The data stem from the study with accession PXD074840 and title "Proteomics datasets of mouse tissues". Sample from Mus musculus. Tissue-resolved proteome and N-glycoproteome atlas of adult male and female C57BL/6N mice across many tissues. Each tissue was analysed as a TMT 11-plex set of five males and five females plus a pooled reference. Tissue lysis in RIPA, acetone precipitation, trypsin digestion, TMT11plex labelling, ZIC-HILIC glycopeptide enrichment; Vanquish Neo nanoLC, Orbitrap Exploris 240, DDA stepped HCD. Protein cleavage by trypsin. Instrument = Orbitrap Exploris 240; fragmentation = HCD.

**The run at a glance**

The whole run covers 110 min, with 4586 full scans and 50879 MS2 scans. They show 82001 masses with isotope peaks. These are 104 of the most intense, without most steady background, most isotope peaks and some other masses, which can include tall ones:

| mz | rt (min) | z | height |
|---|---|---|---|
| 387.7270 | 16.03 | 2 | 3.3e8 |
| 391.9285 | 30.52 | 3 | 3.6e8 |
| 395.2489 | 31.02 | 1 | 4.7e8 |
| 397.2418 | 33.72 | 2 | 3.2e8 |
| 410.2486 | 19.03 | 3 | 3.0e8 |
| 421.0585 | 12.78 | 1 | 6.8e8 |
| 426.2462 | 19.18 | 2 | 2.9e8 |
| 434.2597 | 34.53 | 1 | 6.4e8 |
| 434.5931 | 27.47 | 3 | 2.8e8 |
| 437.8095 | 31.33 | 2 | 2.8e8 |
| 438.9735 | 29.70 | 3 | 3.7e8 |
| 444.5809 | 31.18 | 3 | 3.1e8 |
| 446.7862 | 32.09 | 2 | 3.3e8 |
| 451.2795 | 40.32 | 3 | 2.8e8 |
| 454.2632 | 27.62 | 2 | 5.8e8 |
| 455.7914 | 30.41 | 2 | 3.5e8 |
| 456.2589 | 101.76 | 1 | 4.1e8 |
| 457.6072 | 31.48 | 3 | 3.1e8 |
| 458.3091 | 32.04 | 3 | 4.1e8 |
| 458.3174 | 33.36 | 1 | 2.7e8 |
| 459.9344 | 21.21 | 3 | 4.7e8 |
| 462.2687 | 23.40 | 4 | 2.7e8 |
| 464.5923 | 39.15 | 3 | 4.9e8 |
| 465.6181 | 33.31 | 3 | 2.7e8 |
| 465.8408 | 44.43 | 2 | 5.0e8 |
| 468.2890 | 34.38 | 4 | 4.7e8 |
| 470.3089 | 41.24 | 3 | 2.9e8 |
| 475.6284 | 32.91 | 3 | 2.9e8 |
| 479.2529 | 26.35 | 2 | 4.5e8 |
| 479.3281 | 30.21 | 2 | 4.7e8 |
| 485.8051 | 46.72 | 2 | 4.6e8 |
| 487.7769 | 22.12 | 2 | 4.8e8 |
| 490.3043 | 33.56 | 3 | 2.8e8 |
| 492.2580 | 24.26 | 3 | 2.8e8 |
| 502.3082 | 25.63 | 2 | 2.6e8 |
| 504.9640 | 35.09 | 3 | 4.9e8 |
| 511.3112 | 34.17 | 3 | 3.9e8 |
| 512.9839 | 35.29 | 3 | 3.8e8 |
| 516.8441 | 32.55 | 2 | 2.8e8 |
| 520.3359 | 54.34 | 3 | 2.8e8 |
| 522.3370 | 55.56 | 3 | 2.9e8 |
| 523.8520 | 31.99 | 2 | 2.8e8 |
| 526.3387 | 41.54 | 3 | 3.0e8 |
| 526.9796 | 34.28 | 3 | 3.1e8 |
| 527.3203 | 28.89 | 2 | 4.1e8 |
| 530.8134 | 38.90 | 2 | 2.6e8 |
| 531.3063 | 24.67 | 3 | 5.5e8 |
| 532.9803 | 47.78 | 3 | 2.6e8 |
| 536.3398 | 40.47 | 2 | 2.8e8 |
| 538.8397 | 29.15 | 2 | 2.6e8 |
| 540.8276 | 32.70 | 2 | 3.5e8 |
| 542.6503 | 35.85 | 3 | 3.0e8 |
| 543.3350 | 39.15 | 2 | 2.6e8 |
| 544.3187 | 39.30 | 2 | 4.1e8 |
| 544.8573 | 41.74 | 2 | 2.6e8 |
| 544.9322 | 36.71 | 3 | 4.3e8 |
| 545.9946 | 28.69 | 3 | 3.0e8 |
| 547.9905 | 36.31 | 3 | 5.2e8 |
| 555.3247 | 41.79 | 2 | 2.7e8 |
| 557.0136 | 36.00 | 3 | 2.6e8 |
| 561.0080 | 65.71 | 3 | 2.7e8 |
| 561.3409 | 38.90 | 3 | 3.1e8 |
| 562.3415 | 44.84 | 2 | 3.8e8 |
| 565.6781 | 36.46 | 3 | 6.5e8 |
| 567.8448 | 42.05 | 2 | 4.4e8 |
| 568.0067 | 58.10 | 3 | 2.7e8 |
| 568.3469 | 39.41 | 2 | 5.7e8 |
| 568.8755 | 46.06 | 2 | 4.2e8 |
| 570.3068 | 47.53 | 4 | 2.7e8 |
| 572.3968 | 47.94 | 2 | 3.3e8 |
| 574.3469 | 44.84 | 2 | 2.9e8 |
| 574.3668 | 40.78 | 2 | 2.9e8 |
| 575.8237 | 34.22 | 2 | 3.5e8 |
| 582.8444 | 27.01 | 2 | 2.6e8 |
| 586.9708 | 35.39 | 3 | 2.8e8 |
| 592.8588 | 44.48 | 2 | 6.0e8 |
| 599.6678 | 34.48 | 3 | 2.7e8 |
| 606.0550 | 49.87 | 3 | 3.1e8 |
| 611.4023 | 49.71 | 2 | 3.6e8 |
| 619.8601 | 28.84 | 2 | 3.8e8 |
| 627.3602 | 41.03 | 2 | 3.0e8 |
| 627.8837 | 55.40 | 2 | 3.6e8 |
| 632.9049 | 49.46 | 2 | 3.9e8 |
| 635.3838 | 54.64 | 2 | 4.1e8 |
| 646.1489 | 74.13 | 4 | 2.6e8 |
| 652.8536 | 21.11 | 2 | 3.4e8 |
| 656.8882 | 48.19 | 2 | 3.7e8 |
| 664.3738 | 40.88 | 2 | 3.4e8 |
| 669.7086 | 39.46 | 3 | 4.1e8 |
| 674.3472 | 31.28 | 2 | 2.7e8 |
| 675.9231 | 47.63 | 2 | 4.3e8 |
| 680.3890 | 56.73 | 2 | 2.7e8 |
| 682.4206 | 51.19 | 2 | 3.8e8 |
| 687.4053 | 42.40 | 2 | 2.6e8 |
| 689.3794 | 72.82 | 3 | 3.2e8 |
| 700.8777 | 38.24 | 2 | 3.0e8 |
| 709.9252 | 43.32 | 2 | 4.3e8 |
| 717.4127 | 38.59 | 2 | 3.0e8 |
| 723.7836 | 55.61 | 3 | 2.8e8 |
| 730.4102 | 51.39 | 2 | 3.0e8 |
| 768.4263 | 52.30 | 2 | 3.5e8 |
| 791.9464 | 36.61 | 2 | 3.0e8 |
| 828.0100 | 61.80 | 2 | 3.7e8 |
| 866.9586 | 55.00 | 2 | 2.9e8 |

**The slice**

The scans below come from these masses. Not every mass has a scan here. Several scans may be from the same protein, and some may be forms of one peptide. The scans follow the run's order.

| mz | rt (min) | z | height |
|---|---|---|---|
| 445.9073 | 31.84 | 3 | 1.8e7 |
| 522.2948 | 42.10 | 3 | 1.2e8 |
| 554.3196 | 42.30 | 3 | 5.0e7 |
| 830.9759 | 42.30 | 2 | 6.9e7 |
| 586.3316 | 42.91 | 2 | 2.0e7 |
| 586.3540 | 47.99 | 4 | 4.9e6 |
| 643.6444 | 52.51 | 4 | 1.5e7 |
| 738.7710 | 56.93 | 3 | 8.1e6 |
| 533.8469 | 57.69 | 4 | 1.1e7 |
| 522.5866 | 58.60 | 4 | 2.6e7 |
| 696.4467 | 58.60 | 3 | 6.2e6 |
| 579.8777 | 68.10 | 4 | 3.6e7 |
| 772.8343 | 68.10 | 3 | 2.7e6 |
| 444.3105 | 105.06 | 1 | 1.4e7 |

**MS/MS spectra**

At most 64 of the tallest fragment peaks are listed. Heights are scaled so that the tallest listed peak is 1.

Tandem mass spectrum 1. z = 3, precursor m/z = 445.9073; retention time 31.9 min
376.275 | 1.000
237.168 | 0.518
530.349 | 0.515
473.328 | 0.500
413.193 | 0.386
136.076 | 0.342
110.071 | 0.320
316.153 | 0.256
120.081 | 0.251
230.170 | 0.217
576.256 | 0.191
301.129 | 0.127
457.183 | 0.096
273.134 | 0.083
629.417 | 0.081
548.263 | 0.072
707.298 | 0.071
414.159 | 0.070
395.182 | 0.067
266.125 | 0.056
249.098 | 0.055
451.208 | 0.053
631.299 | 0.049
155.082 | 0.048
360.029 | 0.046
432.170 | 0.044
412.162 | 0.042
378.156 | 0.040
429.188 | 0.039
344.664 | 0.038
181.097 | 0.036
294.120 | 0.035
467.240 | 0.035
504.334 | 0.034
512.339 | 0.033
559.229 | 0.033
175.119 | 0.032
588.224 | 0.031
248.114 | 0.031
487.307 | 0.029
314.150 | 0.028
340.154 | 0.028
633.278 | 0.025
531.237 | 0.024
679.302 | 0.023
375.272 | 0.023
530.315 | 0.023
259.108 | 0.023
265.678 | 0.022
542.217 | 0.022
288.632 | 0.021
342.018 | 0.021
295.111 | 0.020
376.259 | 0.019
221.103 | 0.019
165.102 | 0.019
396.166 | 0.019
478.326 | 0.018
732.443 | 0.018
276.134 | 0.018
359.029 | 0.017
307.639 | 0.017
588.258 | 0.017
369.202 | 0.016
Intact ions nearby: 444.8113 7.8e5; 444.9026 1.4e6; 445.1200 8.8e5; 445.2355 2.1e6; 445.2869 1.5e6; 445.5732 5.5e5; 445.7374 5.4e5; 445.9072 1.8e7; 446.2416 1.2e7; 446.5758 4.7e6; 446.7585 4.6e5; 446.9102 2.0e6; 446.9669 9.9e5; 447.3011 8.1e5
Assignment: FQHYMVGPK[TMT6plex]
Confidence in the match: confident
Annotated peaks:
376.275: y1
473.328: y2
237.168: y2^2
530.349: y3
265.678: y3^2
629.417: y4
276.134: b2
413.193: b3
576.256: b4
288.632: b4^2
707.298: b5
512.339: y3-H2O
259.108: b2-NH3
395.182: b3-H2O
396.166: b3-NH3
559.229: b4-NH3
548.263: a4
679.302: a5
155.082: int. GP
266.125: int. QH
273.134: int. HY-CO
295.111: int. YM
301.129: int. HY
429.188: int. QHY
432.170: int. HYM
531.237: int. HYMV
110.071: imm. H
120.081: imm. F
136.076: imm. Y
230.170: intact tag

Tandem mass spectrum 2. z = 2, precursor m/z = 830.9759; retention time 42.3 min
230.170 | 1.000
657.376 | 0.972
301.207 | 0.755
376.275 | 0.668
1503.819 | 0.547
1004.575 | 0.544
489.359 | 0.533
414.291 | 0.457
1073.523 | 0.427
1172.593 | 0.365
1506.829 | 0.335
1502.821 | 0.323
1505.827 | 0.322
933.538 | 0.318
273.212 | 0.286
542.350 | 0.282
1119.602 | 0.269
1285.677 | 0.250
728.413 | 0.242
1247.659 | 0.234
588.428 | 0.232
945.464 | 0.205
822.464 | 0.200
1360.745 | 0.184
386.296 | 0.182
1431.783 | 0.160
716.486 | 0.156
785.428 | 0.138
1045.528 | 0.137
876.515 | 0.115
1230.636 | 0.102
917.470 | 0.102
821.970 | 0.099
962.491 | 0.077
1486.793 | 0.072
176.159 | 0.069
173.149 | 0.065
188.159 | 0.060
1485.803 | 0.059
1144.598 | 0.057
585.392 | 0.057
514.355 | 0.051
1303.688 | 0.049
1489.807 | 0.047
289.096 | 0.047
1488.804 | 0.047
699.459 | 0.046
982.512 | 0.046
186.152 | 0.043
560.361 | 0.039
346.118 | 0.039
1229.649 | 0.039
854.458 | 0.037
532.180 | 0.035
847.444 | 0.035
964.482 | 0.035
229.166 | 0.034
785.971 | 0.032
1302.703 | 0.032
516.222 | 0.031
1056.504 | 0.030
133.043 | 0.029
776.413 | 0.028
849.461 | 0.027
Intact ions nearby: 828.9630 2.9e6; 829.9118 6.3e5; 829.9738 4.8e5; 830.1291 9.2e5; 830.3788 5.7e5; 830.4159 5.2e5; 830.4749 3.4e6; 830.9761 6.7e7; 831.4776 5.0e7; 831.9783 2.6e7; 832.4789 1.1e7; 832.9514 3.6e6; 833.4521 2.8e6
Assignment: [TMT6plex]-AIQDAGC[Carbamidomethyl]QVLK[TMT6plex]
Confidence in the match: confident
Annotated peaks:
376.275: y1
489.359: y2
588.428: y3
716.486: y4
876.515: y5
933.538: y6
1004.575: y7
1119.602: y8
1247.659: y9
1360.745: y10
301.207: b1
414.291: b2
542.350: b3
657.376: b4
728.413: b5
785.428: b6
945.464: b7
1073.523: b8
1172.593: b9
1285.677: b10
699.459: y4-NH3
1229.649: y9-H2O
1230.636: y9-NH3
1056.504: b8-NH3
273.212: a1
386.296: a2
514.355: a3
917.470: a7
1045.528: a8
1144.598: a9
821.970: parent-H2O^2
822.464: parent-NH3^2
289.096: int. C[Carbamidomethyl]Q
346.118: int. GC[Carbamidomethyl]Q
133.043: imm. C(cam)
230.170: intact tag

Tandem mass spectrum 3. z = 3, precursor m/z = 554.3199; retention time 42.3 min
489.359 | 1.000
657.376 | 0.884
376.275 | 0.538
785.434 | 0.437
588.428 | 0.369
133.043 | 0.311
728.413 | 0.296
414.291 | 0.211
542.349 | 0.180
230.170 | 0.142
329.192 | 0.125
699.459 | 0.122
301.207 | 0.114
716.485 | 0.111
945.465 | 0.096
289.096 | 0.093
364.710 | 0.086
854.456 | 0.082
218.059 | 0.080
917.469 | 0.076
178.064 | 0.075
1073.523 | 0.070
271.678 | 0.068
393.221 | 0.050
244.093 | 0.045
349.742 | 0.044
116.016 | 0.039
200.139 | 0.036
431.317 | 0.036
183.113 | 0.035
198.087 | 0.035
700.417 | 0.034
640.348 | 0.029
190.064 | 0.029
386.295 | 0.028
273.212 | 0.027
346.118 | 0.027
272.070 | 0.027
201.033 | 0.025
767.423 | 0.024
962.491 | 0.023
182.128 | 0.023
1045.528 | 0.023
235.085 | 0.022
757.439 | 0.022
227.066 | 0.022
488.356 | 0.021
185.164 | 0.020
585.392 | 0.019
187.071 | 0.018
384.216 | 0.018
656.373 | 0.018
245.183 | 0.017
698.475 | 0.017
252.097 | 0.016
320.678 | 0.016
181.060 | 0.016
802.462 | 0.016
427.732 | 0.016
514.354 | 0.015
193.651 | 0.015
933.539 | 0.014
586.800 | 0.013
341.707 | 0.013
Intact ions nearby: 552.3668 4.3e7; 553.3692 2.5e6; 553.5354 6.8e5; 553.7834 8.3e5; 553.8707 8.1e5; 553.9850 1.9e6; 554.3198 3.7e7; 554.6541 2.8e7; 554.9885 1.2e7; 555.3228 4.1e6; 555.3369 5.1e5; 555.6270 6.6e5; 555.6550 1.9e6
The same neutral mass as scan 2, in a different charge state and at about the same time. Shared peaks include scan 2's b6, b7, b8, y1, y2, y3, y4 and y6.
Assignment: [TMT6plex]-AIQDAGC[Carbamidomethyl]QVLK[TMT6plex]
Confidence in the match: confident
Annotated peaks:
376.275: y1
489.359: y2
245.183: y2^2
588.428: y3
716.485: y4
933.539: y6
301.207: b1
414.291: b2
542.349: b3
657.376: b4
728.413: b5
785.434: b6
945.465: b7
1073.523: b8
698.475: y4-H2O
699.459: y4-NH3
640.348: b4-NH3
767.423: b6-H2O
273.212: a1
386.295: a2
514.354: a3
700.417: a5
757.439: a6
917.469: a7
1045.528: a8
187.071: int. DA
190.064: int. GC[Carbamidomethyl]-CO
218.059: int. GC[Carbamidomethyl]
244.093: int. QD
289.096: int. C[Carbamidomethyl]Q
346.118: int. GC[Carbamidomethyl]Q
133.043: imm. C(cam)
230.170: intact tag

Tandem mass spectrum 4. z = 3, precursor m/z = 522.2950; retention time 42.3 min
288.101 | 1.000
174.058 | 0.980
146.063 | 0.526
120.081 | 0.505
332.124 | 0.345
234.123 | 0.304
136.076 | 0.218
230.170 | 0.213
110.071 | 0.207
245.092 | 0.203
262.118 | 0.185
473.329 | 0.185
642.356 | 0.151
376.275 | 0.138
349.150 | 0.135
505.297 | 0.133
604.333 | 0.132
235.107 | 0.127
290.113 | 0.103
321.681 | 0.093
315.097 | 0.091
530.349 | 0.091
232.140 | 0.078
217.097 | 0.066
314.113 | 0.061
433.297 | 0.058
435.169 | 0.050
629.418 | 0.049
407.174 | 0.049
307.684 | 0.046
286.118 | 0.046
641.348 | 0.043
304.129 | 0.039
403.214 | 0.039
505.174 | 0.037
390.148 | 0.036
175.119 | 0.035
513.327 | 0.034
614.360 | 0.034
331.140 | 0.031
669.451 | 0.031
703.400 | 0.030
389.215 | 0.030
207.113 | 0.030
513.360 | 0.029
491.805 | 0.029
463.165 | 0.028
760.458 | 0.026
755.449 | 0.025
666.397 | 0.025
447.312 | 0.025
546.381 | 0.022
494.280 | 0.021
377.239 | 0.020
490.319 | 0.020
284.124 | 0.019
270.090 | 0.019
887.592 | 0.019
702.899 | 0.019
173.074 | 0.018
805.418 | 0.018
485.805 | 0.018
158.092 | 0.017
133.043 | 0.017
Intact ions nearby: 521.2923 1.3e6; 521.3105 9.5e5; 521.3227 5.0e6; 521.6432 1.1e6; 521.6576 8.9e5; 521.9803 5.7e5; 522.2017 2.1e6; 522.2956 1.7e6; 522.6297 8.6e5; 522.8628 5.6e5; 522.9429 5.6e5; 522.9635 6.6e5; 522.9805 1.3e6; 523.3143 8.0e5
Relative to scan 1, the neutral mass is about 229.16 Da heavier. Recurring here: that scan's y1, y2, y3 and y4. Shifted by that mass, divided by the ion's charge: that scan's b2 to 505.297, b3 to 642.356, b4 to 805.418, b4^2 to 403.214.
Assignment: [TMT6plex]-FQHYMVGPK[TMT6plex]
Confidence in the match: confident
Annotated peaks:
376.275: y1
473.329: y2
530.349: y3
629.418: y4
760.458: y5
377.239: b1
505.297: b2
642.356: b3
321.681: b3^2
805.418: b4
403.214: b4^2
513.327: y3-NH3
614.360: a3
110.071: imm. H
120.081: imm. F
136.076: imm. Y
230.170: intact tag

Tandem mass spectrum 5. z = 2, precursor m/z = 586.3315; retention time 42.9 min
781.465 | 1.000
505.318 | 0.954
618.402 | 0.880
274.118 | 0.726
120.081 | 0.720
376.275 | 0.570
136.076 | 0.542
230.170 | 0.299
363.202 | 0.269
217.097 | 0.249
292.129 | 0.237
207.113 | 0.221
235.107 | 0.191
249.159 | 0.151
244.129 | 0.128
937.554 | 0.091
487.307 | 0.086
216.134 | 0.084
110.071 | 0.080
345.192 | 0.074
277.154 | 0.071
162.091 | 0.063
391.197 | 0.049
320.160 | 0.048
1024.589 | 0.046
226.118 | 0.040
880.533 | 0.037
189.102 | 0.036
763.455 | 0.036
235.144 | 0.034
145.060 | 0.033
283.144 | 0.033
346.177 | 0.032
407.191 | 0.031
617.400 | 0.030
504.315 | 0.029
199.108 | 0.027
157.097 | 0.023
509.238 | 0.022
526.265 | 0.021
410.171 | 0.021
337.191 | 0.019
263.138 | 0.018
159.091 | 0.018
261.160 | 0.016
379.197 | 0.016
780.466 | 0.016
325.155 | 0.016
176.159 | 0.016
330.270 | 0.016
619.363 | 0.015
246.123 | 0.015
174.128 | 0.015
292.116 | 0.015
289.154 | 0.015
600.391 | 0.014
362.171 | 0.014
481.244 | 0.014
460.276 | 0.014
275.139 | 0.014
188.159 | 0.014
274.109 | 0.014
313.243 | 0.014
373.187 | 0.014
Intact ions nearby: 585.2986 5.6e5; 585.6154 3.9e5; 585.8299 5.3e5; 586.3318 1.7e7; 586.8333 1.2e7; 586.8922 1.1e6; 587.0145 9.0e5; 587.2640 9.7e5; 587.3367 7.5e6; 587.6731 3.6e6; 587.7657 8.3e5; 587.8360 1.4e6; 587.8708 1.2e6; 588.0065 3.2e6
Assignment: FSGVYLEK[TMT6plex]
Confidence in the match: confident
Annotated peaks:
376.275: y1
505.318: y2
618.402: y3
781.465: y4
880.533: y5
937.554: y6
1024.589: y7
235.107: b2
292.129: b3
391.197: b4
487.307: y2-H2O
600.391: y3-H2O
763.455: y4-H2O
460.276: y6-H2O^2
217.097: b2-H2O
274.118: b3-H2O
373.187: b4-H2O
207.113: a2
363.202: a4
145.060: int. SG
157.097: int. GV
226.118: int. SGV-H2O
235.144: int. VY-CO
244.129: int. SGV
249.159: int. YL-CO
263.138: int. VY
277.154: int. YL
320.160: int. GVY
407.191: int. SGVY
120.081: imm. F
136.076: imm. Y
230.170: intact tag

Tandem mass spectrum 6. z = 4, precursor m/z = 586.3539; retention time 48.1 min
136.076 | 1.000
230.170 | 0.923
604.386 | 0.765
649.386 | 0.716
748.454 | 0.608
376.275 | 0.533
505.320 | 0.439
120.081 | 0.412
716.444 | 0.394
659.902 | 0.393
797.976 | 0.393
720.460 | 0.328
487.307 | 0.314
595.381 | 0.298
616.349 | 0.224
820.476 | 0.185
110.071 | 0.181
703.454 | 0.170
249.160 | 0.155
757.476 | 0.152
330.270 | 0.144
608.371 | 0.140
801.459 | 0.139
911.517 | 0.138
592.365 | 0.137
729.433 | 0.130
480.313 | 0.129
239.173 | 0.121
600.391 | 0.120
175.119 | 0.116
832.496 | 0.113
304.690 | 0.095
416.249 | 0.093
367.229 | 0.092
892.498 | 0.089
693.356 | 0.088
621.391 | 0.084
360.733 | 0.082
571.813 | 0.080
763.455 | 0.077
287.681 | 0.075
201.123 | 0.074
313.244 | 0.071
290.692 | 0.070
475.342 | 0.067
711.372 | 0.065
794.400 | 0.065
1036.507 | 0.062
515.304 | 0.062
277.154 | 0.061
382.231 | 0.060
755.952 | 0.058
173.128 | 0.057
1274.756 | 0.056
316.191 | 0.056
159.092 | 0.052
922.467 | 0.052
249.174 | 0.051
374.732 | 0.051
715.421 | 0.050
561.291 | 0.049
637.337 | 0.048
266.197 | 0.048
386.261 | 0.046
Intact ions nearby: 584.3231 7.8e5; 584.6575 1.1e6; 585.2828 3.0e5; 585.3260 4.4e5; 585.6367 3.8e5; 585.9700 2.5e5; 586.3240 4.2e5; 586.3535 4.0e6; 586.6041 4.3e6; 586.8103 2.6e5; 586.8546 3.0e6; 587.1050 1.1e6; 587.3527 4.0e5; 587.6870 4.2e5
Assignment: K[TMT6plex]FSGVYLEK[TMT6plex]EVVEK[TMT6plex]
Confidence in the match: confident
Annotated peaks:
376.275: y1
505.320: y2
604.386: y3
703.454: y4
832.496: y5
595.381: y6^2
659.902: y7^2
716.444: y8^2
797.976: y9^2
592.365: b3
649.386: b4
748.454: b5
374.732: b5^2
911.517: b6
755.952: b9^2
820.476: b10^2
487.307: y2-H2O
287.681: b3-H2O^2
316.191: b4-H2O^2
330.270: a1
621.391: a4
720.460: a5
249.160: int. YL-CO
277.154: int. YL
600.391: int. LEK[TMT6plex]
616.349: int. EK[TMT6plex]E
715.421: int. EK[TMT6plex]EV
729.433: int. LEK[TMT6plex]E
763.455: int. YLEK[TMT6plex]
120.081: imm. F
136.076: imm. Y
230.170: intact tag

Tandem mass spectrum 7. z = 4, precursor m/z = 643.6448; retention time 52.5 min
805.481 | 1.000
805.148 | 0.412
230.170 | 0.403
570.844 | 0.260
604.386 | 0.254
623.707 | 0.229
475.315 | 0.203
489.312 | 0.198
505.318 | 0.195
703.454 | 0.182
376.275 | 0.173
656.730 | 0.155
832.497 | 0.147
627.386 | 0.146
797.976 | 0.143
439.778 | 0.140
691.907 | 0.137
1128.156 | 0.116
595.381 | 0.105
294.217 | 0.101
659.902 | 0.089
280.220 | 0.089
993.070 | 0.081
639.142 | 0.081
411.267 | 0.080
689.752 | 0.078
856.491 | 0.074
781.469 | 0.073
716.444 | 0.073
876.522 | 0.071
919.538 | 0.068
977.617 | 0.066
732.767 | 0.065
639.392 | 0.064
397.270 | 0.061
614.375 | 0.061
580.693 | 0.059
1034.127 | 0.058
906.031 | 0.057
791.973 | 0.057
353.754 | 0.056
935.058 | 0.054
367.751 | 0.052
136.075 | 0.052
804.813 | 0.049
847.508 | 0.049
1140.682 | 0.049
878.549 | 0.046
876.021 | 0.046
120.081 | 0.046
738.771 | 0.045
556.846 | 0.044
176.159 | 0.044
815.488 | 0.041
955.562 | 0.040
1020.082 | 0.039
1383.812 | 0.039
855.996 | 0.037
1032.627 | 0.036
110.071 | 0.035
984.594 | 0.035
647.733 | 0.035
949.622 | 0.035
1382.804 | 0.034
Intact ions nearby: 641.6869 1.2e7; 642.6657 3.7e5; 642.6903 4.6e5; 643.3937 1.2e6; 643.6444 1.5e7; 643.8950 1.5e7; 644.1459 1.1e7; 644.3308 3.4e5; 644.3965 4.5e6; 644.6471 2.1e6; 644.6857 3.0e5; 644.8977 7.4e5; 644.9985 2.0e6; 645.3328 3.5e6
Relative to scan 6, the neutral mass is about 229.16 Da heavier. The peaks in common include that scan's y2, y3, y4, y5, y6^2, y7^2, y8^2 and y9^2. Moved by the same mass, divided by the ion's charge: that scan's b4 to 878.549, b5 to 977.617, b5^2 to 489.312, b6 to 1140.682, b10^2 to 935.058.
Assignment: [TMT6plex]-K[TMT6plex]FSGVYLEK[TMT6plex]EVVEK[TMT6plex]
Confidence in the match: confident
Annotated peaks:
376.275: y1
505.318: y2
604.386: y3
703.454: y4
832.497: y5
595.381: y6^2
659.902: y7^2
716.444: y8^2
797.976: y9^2
847.508: y10^2
876.021: y11^2
919.538: y12^2
993.070: y13^2
294.217: b1^2
367.751: b2^2
411.267: b3^2
878.549: b4
439.778: b4^2
977.617: b5
489.312: b5^2
1140.682: b6
570.844: b6^2
627.386: b7^2
1382.804: b8
691.907: b8^2
580.693: b9^3
935.058: b10^2
623.707: b10^3
984.594: b11^2
656.730: b11^3
1034.127: b12^2
689.752: b12^3
732.767: b13^3
949.622: a5
639.142: parent-H2O^4
639.392: parent-NH3^4
120.081: imm. F
136.075: imm. Y
230.170: intact tag
876.522: y11^2 isotope
1383.812: b8 isotope

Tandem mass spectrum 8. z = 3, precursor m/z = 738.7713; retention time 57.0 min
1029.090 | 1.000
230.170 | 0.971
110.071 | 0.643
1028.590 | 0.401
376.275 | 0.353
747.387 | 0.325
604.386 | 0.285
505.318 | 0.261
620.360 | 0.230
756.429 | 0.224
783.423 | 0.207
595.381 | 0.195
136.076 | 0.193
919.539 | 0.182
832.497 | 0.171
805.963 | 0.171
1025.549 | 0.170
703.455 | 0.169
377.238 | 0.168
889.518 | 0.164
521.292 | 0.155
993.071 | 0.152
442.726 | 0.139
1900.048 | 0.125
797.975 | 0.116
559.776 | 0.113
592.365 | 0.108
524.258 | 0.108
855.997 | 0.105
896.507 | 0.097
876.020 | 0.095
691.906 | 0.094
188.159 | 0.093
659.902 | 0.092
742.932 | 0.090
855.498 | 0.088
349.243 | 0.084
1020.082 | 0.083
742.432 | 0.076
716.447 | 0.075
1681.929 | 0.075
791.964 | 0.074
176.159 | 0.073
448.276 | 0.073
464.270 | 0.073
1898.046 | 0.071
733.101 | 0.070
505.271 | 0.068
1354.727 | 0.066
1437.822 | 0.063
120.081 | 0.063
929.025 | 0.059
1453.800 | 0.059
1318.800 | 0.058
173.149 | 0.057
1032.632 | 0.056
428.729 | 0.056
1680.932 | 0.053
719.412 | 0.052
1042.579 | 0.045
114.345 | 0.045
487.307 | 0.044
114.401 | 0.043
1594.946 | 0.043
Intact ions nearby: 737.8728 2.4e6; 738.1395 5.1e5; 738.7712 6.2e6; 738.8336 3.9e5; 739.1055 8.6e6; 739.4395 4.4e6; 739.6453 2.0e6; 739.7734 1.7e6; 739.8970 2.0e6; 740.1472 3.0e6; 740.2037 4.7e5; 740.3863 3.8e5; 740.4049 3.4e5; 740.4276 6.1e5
Against scan 6, the neutral mass is about 128.09 Da lighter. Recurring here: that scan's y2, y3, y4, y5, y6^2, y7^2, y8^2 and y9^2. Shifted by that mass, divided by the ion's charge: that scan's b3 to 464.270 (b2 here), b4 to 521.292 (b3 here), b5 to 620.360 (b4 here), b6 to 783.423 (b5 here), b9^2 to 691.906 (b8^2 here).
Assignment: [TMT6plex]-FSGVYLEK[TMT6plex]EVVEK[TMT6plex]
Confidence in the match: confident
Annotated peaks:
376.275: y1
505.318: y2
604.386: y3
703.455: y4
832.497: y5
595.381: y6^2
1318.800: y7
659.902: y7^2
716.447: y8^2
1594.946: y9
797.975: y9^2
876.020: y11^2
919.539: y12^2
377.238: b1
464.270: b2
521.292: b3
620.360: b4
783.423: b5
896.507: b6
1025.549: b7
691.906: b8^2
756.429: b9^2
805.963: b10^2
855.498: b11^2
487.307: y2-H2O
349.243: a1
592.365: a4
733.101: parent-NH3^3
120.081: imm. F
136.076: imm. Y
230.170: intact tag
855.997: b11^2 isotope

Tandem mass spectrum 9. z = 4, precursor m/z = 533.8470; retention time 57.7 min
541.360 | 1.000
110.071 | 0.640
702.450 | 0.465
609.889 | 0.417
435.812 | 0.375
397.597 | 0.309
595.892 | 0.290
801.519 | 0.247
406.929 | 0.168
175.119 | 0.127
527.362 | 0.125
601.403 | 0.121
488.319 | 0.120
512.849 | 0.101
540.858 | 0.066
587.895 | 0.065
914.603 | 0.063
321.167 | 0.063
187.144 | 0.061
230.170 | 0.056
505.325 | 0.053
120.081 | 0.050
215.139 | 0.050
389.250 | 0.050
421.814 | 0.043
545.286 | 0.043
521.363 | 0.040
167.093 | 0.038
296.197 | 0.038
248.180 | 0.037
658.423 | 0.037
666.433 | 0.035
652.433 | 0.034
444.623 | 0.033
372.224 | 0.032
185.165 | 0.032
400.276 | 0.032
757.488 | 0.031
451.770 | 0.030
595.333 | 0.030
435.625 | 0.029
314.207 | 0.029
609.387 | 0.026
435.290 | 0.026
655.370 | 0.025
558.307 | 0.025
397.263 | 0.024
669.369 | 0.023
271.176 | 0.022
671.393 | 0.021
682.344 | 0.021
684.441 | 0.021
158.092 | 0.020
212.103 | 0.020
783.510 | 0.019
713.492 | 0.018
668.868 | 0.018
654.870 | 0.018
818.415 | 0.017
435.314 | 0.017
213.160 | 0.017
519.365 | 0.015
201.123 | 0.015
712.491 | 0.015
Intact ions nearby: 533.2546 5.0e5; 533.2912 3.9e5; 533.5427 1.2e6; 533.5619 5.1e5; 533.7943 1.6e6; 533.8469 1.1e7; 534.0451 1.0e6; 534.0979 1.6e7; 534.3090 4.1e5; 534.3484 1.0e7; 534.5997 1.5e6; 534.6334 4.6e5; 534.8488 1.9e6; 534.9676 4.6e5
Assignment: [TMT6plex]-GLLK[TMT6plex]PGGHLVTLVTLR
Confidence in the match: confident
Annotated peaks:
175.119: y1
389.250: y3
488.319: y4
601.403: y5
702.450: y6
801.519: y7
914.603: y8
400.276: b2
435.812: b4^2
512.849: b6^2
541.360: b7^2
609.889: b8^2
406.929: b8^3
666.433: b9^2
444.623: b9^3
158.092: y1-NH3
271.176: y2-NH3
372.224: y3-NH3
684.441: y6-H2O
783.510: y7-H2O
757.488: b11-H2O^2
185.165: int. LV-CO
187.144: int. TL-CO
201.123: int. VT
212.103: int. PGG
213.160: int. LV
215.139: int. TL
296.197: int. LVT-H2O
314.207: int. LVT
110.071: imm. H
230.170: intact tag

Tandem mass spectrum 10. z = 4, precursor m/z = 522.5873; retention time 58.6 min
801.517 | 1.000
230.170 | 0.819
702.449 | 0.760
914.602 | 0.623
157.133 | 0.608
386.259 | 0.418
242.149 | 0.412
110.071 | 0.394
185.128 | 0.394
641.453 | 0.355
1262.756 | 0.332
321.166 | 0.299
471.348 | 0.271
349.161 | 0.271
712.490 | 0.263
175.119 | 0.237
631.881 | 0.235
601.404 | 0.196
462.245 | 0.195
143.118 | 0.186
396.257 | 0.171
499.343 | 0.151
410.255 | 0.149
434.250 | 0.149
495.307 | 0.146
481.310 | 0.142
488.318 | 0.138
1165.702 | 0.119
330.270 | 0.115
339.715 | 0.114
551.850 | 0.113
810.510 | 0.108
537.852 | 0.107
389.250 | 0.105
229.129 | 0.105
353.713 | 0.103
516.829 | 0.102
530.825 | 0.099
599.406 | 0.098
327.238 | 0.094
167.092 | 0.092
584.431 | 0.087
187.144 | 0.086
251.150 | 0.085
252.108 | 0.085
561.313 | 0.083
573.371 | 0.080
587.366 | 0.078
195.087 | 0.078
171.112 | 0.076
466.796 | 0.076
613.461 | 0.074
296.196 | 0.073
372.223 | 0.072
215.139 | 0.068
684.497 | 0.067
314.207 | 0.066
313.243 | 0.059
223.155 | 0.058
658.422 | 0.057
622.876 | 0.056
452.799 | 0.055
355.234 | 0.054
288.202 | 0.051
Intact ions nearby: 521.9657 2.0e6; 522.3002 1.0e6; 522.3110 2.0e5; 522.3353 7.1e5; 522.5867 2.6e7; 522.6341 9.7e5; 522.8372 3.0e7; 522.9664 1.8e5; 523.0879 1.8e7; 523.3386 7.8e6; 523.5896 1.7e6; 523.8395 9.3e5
Compared with scan 9, this peptide measures about 45.04 Da lighter. Recurring here: that scan's y1, y3, y4, y5, y6, y7 and y8. Moved by the same mass, divided by the ion's charge: that scan's b2 to 355.234 (b4 here), b8^2 to 587.366 (b10^2 here).
Assignment: LAGLLK[TMT6plex]PGGHLVTLVTLR
Confidence in the match: confident
Annotated peaks:
175.119: y1
288.202: y2
389.250: y3
488.318: y4
601.404: y5
702.449: y6
801.517: y7
914.602: y8
1165.702: y11
1262.756: y12
631.881: y12^2
810.510: y13^2
185.128: b2
242.149: b3
355.234: b4
587.366: b10^2
372.223: y3-NH3
622.876: y12-H2O^2
157.133: a2
327.238: a4
143.118: int. GL-CO
167.092: int. GH-CO
171.112: int. GL
187.144: int. TL-CO
195.087: int. GH
215.139: int. TL
223.155: int. HL-CO
251.150: int. HL
252.108: int. GGH
296.196: int. LVT-H2O
314.207: int. LVT
349.161: int. PGGH
462.245: int. PGGHL
471.348: int. LK[TMT6plex]
561.313: int. PGGHLV
584.431: int. LLK[TMT6plex]
641.453: int. GLLK[TMT6plex]
110.071: imm. H
230.170: intact tag

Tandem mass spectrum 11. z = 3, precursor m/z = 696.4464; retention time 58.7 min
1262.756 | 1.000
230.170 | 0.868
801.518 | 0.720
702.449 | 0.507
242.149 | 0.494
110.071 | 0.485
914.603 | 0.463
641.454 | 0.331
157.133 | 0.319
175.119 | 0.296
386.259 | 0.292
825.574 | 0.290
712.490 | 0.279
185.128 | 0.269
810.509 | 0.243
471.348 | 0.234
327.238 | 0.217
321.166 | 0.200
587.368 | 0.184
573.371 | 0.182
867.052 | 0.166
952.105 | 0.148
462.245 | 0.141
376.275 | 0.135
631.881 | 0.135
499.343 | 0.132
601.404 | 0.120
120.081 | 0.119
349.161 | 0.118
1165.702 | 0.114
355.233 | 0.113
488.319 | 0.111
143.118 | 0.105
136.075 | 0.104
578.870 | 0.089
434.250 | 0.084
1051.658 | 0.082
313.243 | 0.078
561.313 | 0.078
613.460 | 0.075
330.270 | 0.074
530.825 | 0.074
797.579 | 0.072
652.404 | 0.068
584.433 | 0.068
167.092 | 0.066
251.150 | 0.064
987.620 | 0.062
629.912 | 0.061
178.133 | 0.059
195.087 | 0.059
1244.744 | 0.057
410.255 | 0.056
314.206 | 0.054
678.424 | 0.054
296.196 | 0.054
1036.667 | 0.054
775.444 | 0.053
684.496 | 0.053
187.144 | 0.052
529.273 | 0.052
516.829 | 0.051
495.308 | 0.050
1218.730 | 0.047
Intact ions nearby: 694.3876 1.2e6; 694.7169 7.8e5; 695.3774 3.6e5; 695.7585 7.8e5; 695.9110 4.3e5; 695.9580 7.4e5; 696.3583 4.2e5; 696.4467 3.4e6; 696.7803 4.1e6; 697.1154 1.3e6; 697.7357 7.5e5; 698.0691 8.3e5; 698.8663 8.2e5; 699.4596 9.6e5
The same neutral mass as scan 10, at another charge and at about the same time. The peaks in common include scan 10's y5, y6, y7, y8, y11, y12, y12^2 and y13^2.
Assignment: LAGLLK[TMT6plex]PGGHLVTLVTLR
Confidence in the match: confident
Annotated peaks:
175.119: y1
488.319: y4
601.404: y5
702.449: y6
801.518: y7
914.603: y8
1051.658: y9
1165.702: y11
1262.756: y12
631.881: y12^2
810.509: y13^2
867.052: y14^2
952.105: y16^2
987.620: y17^2
185.128: b2
242.149: b3
355.233: b4
825.574: b6
1036.667: b9
587.368: b10^2
1244.744: y12-H2O
157.133: a2
327.238: a4
797.579: a6
167.092: int. GH-CO
195.087: int. GH
251.150: int. HL
296.196: int. LVT-H2O
314.206: int. LVT
349.161: int. PGGH
462.245: int. PGGHL
471.348: int. LK[TMT6plex]
561.313: int. PGGHLV
584.433: int. LLK[TMT6plex]
641.454: int. GLLK[TMT6plex]
110.071: imm. H
230.170: intact tag

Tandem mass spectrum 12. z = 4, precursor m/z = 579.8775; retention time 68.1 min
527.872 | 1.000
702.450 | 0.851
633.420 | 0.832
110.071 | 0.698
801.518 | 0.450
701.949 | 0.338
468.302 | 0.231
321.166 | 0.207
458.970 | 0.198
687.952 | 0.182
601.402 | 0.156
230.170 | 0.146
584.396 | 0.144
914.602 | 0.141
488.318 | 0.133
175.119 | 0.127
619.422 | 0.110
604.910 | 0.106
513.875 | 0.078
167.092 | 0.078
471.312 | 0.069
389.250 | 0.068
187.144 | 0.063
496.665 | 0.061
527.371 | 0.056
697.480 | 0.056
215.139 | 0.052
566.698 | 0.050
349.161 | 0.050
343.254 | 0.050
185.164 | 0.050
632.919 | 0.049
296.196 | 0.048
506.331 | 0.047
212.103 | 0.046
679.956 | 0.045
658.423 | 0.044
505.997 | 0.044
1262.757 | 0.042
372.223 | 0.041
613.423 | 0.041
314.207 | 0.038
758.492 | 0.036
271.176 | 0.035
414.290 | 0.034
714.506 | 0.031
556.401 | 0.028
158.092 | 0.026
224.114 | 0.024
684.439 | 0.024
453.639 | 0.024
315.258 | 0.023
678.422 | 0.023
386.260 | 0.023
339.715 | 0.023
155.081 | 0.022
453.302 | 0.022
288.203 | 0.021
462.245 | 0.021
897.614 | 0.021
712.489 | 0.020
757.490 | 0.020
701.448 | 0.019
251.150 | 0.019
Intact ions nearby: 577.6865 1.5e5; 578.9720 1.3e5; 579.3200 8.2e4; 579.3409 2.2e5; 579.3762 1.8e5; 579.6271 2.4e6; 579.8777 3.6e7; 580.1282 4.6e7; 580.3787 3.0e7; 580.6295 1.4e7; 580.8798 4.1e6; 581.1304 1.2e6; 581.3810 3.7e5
Compared with scan 10, the neutral mass is about 229.16 Da heavier. Shared peaks include scan 10's y2, y3, y4, y5, y6, y7, y8 and y12. Moved by the same mass, divided by the ion's charge: scan 10's b2 to 414.290, b3 to 471.312, b4 to 584.396, b10^2 to 701.949.
Assignment: [TMT6plex]-LAGLLK[TMT6plex]PGGHLVTLVTLR
Confidence in the match: confident
Annotated peaks:
175.119: y1
288.203: y2
389.250: y3
488.318: y4
601.402: y5
702.450: y6
801.518: y7
914.602: y8
1262.757: y12
343.254: b1
414.290: b2
471.312: b3
584.396: b4
697.480: b5
527.872: b6^2
604.910: b8^2
633.420: b9^2
701.949: b10^2
468.302: b10^3
758.492: b11^2
505.997: b11^3
158.092: y1-NH3
271.176: y2-NH3
372.223: y3-NH3
684.439: y6-H2O
453.302: b3-H2O
315.258: a1
556.401: a4
155.081: int. PG
187.144: int. TL-CO
212.103: int. PGG
215.139: int. TL
251.150: int. HL
296.196: int. LVT-H2O
314.207: int. LVT
349.161: int. PGGH
462.245: int. PGGHL
110.071: imm. H
230.170: intact tag
506.331: b11^3 isotope

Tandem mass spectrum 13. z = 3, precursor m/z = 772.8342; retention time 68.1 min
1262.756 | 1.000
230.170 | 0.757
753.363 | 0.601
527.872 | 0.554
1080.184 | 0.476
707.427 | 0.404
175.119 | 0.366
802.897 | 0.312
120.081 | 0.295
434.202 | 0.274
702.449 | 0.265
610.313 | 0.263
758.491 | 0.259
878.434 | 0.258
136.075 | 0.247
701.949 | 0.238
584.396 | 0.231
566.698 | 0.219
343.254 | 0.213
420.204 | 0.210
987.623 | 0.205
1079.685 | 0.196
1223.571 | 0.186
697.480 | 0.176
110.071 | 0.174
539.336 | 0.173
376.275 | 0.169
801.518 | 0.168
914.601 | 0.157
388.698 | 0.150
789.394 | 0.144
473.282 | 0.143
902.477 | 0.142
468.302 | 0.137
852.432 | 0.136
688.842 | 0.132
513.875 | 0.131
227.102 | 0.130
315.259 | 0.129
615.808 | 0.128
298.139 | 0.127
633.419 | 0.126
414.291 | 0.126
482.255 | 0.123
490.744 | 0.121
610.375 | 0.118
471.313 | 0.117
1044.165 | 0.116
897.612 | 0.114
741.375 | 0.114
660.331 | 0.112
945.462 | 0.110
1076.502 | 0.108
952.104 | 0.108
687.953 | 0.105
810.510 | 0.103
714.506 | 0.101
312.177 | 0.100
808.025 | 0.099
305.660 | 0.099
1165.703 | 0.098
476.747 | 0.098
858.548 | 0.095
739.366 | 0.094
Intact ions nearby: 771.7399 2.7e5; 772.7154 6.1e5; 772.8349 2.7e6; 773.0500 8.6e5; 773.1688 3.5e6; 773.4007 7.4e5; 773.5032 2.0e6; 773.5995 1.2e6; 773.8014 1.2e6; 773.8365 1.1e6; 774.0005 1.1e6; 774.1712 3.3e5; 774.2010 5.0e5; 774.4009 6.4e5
The same neutral mass as scan 12, at another charge and at about the same time. Shared peaks include that scan's b9^2, b10^2, b11^2, y1, y6, y7, y8 and y12.
Assignment: [TMT6plex]-LAGLLK[TMT6plex]PGGHLVTLVTLR
Confidence in the match: confident
Annotated peaks:
175.119: y1
702.449: y6
801.518: y7
914.601: y8
1165.703: y11
1262.756: y12
810.510: y13^2
952.104: y16^2
987.623: y17^2
343.254: b1
414.291: b2
471.313: b3
584.396: b4
697.480: b5
527.872: b6^2
633.419: b9^2
701.949: b10^2
758.491: b11^2
808.025: b12^2
858.548: b13^2
315.259: a1
110.071: imm. H
230.170: intact tag

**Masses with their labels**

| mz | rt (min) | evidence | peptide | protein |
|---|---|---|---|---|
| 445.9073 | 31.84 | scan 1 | FQHYMVGPK[TMT6plex] | Inmt |
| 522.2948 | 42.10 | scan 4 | [TMT6plex]-FQHYMVGPK[TMT6plex] | Inmt |
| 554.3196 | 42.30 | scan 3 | [TMT6plex]-AIQDAGC[Carbamidomethyl]QVLK[TMT6plex] | Inmt |
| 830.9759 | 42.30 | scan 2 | [TMT6plex]-AIQDAGC[Carbamidomethyl]QVLK[TMT6plex] | Inmt |
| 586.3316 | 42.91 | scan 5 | FSGVYLEK[TMT6plex] | Inmt |
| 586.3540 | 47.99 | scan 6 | K[TMT6plex]FSGVYLEK[TMT6plex]EVVEK[TMT6plex] | Inmt |
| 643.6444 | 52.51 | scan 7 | [TMT6plex]-K[TMT6plex]FSGVYLEK[TMT6plex]EVVEK[TMT6plex] | Inmt |
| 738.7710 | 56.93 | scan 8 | [TMT6plex]-FSGVYLEK[TMT6plex]EVVEK[TMT6plex] | Inmt |
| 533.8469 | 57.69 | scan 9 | [TMT6plex]-GLLK[TMT6plex]PGGHLVTLVTLR | Inmt |
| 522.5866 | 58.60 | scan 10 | LAGLLK[TMT6plex]PGGHLVTLVTLR | Inmt |
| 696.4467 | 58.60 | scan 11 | LAGLLK[TMT6plex]PGGHLVTLVTLR | Inmt |
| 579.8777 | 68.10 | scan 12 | [TMT6plex]-LAGLLK[TMT6plex]PGGHLVTLVTLR | Inmt |
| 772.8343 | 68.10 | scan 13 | [TMT6plex]-LAGLLK[TMT6plex]PGGHLVTLVTLR | Inmt |
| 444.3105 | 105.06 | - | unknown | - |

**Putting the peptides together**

- Scans 1, 2, 3, 4, 5, 6, 7, 8, 9, 10, 11, 12 and 13: 7 peptides of Indolethylamine N-methyltransferase (Inmt, P40936). These scans cover residues 184-235 of its 264 residues.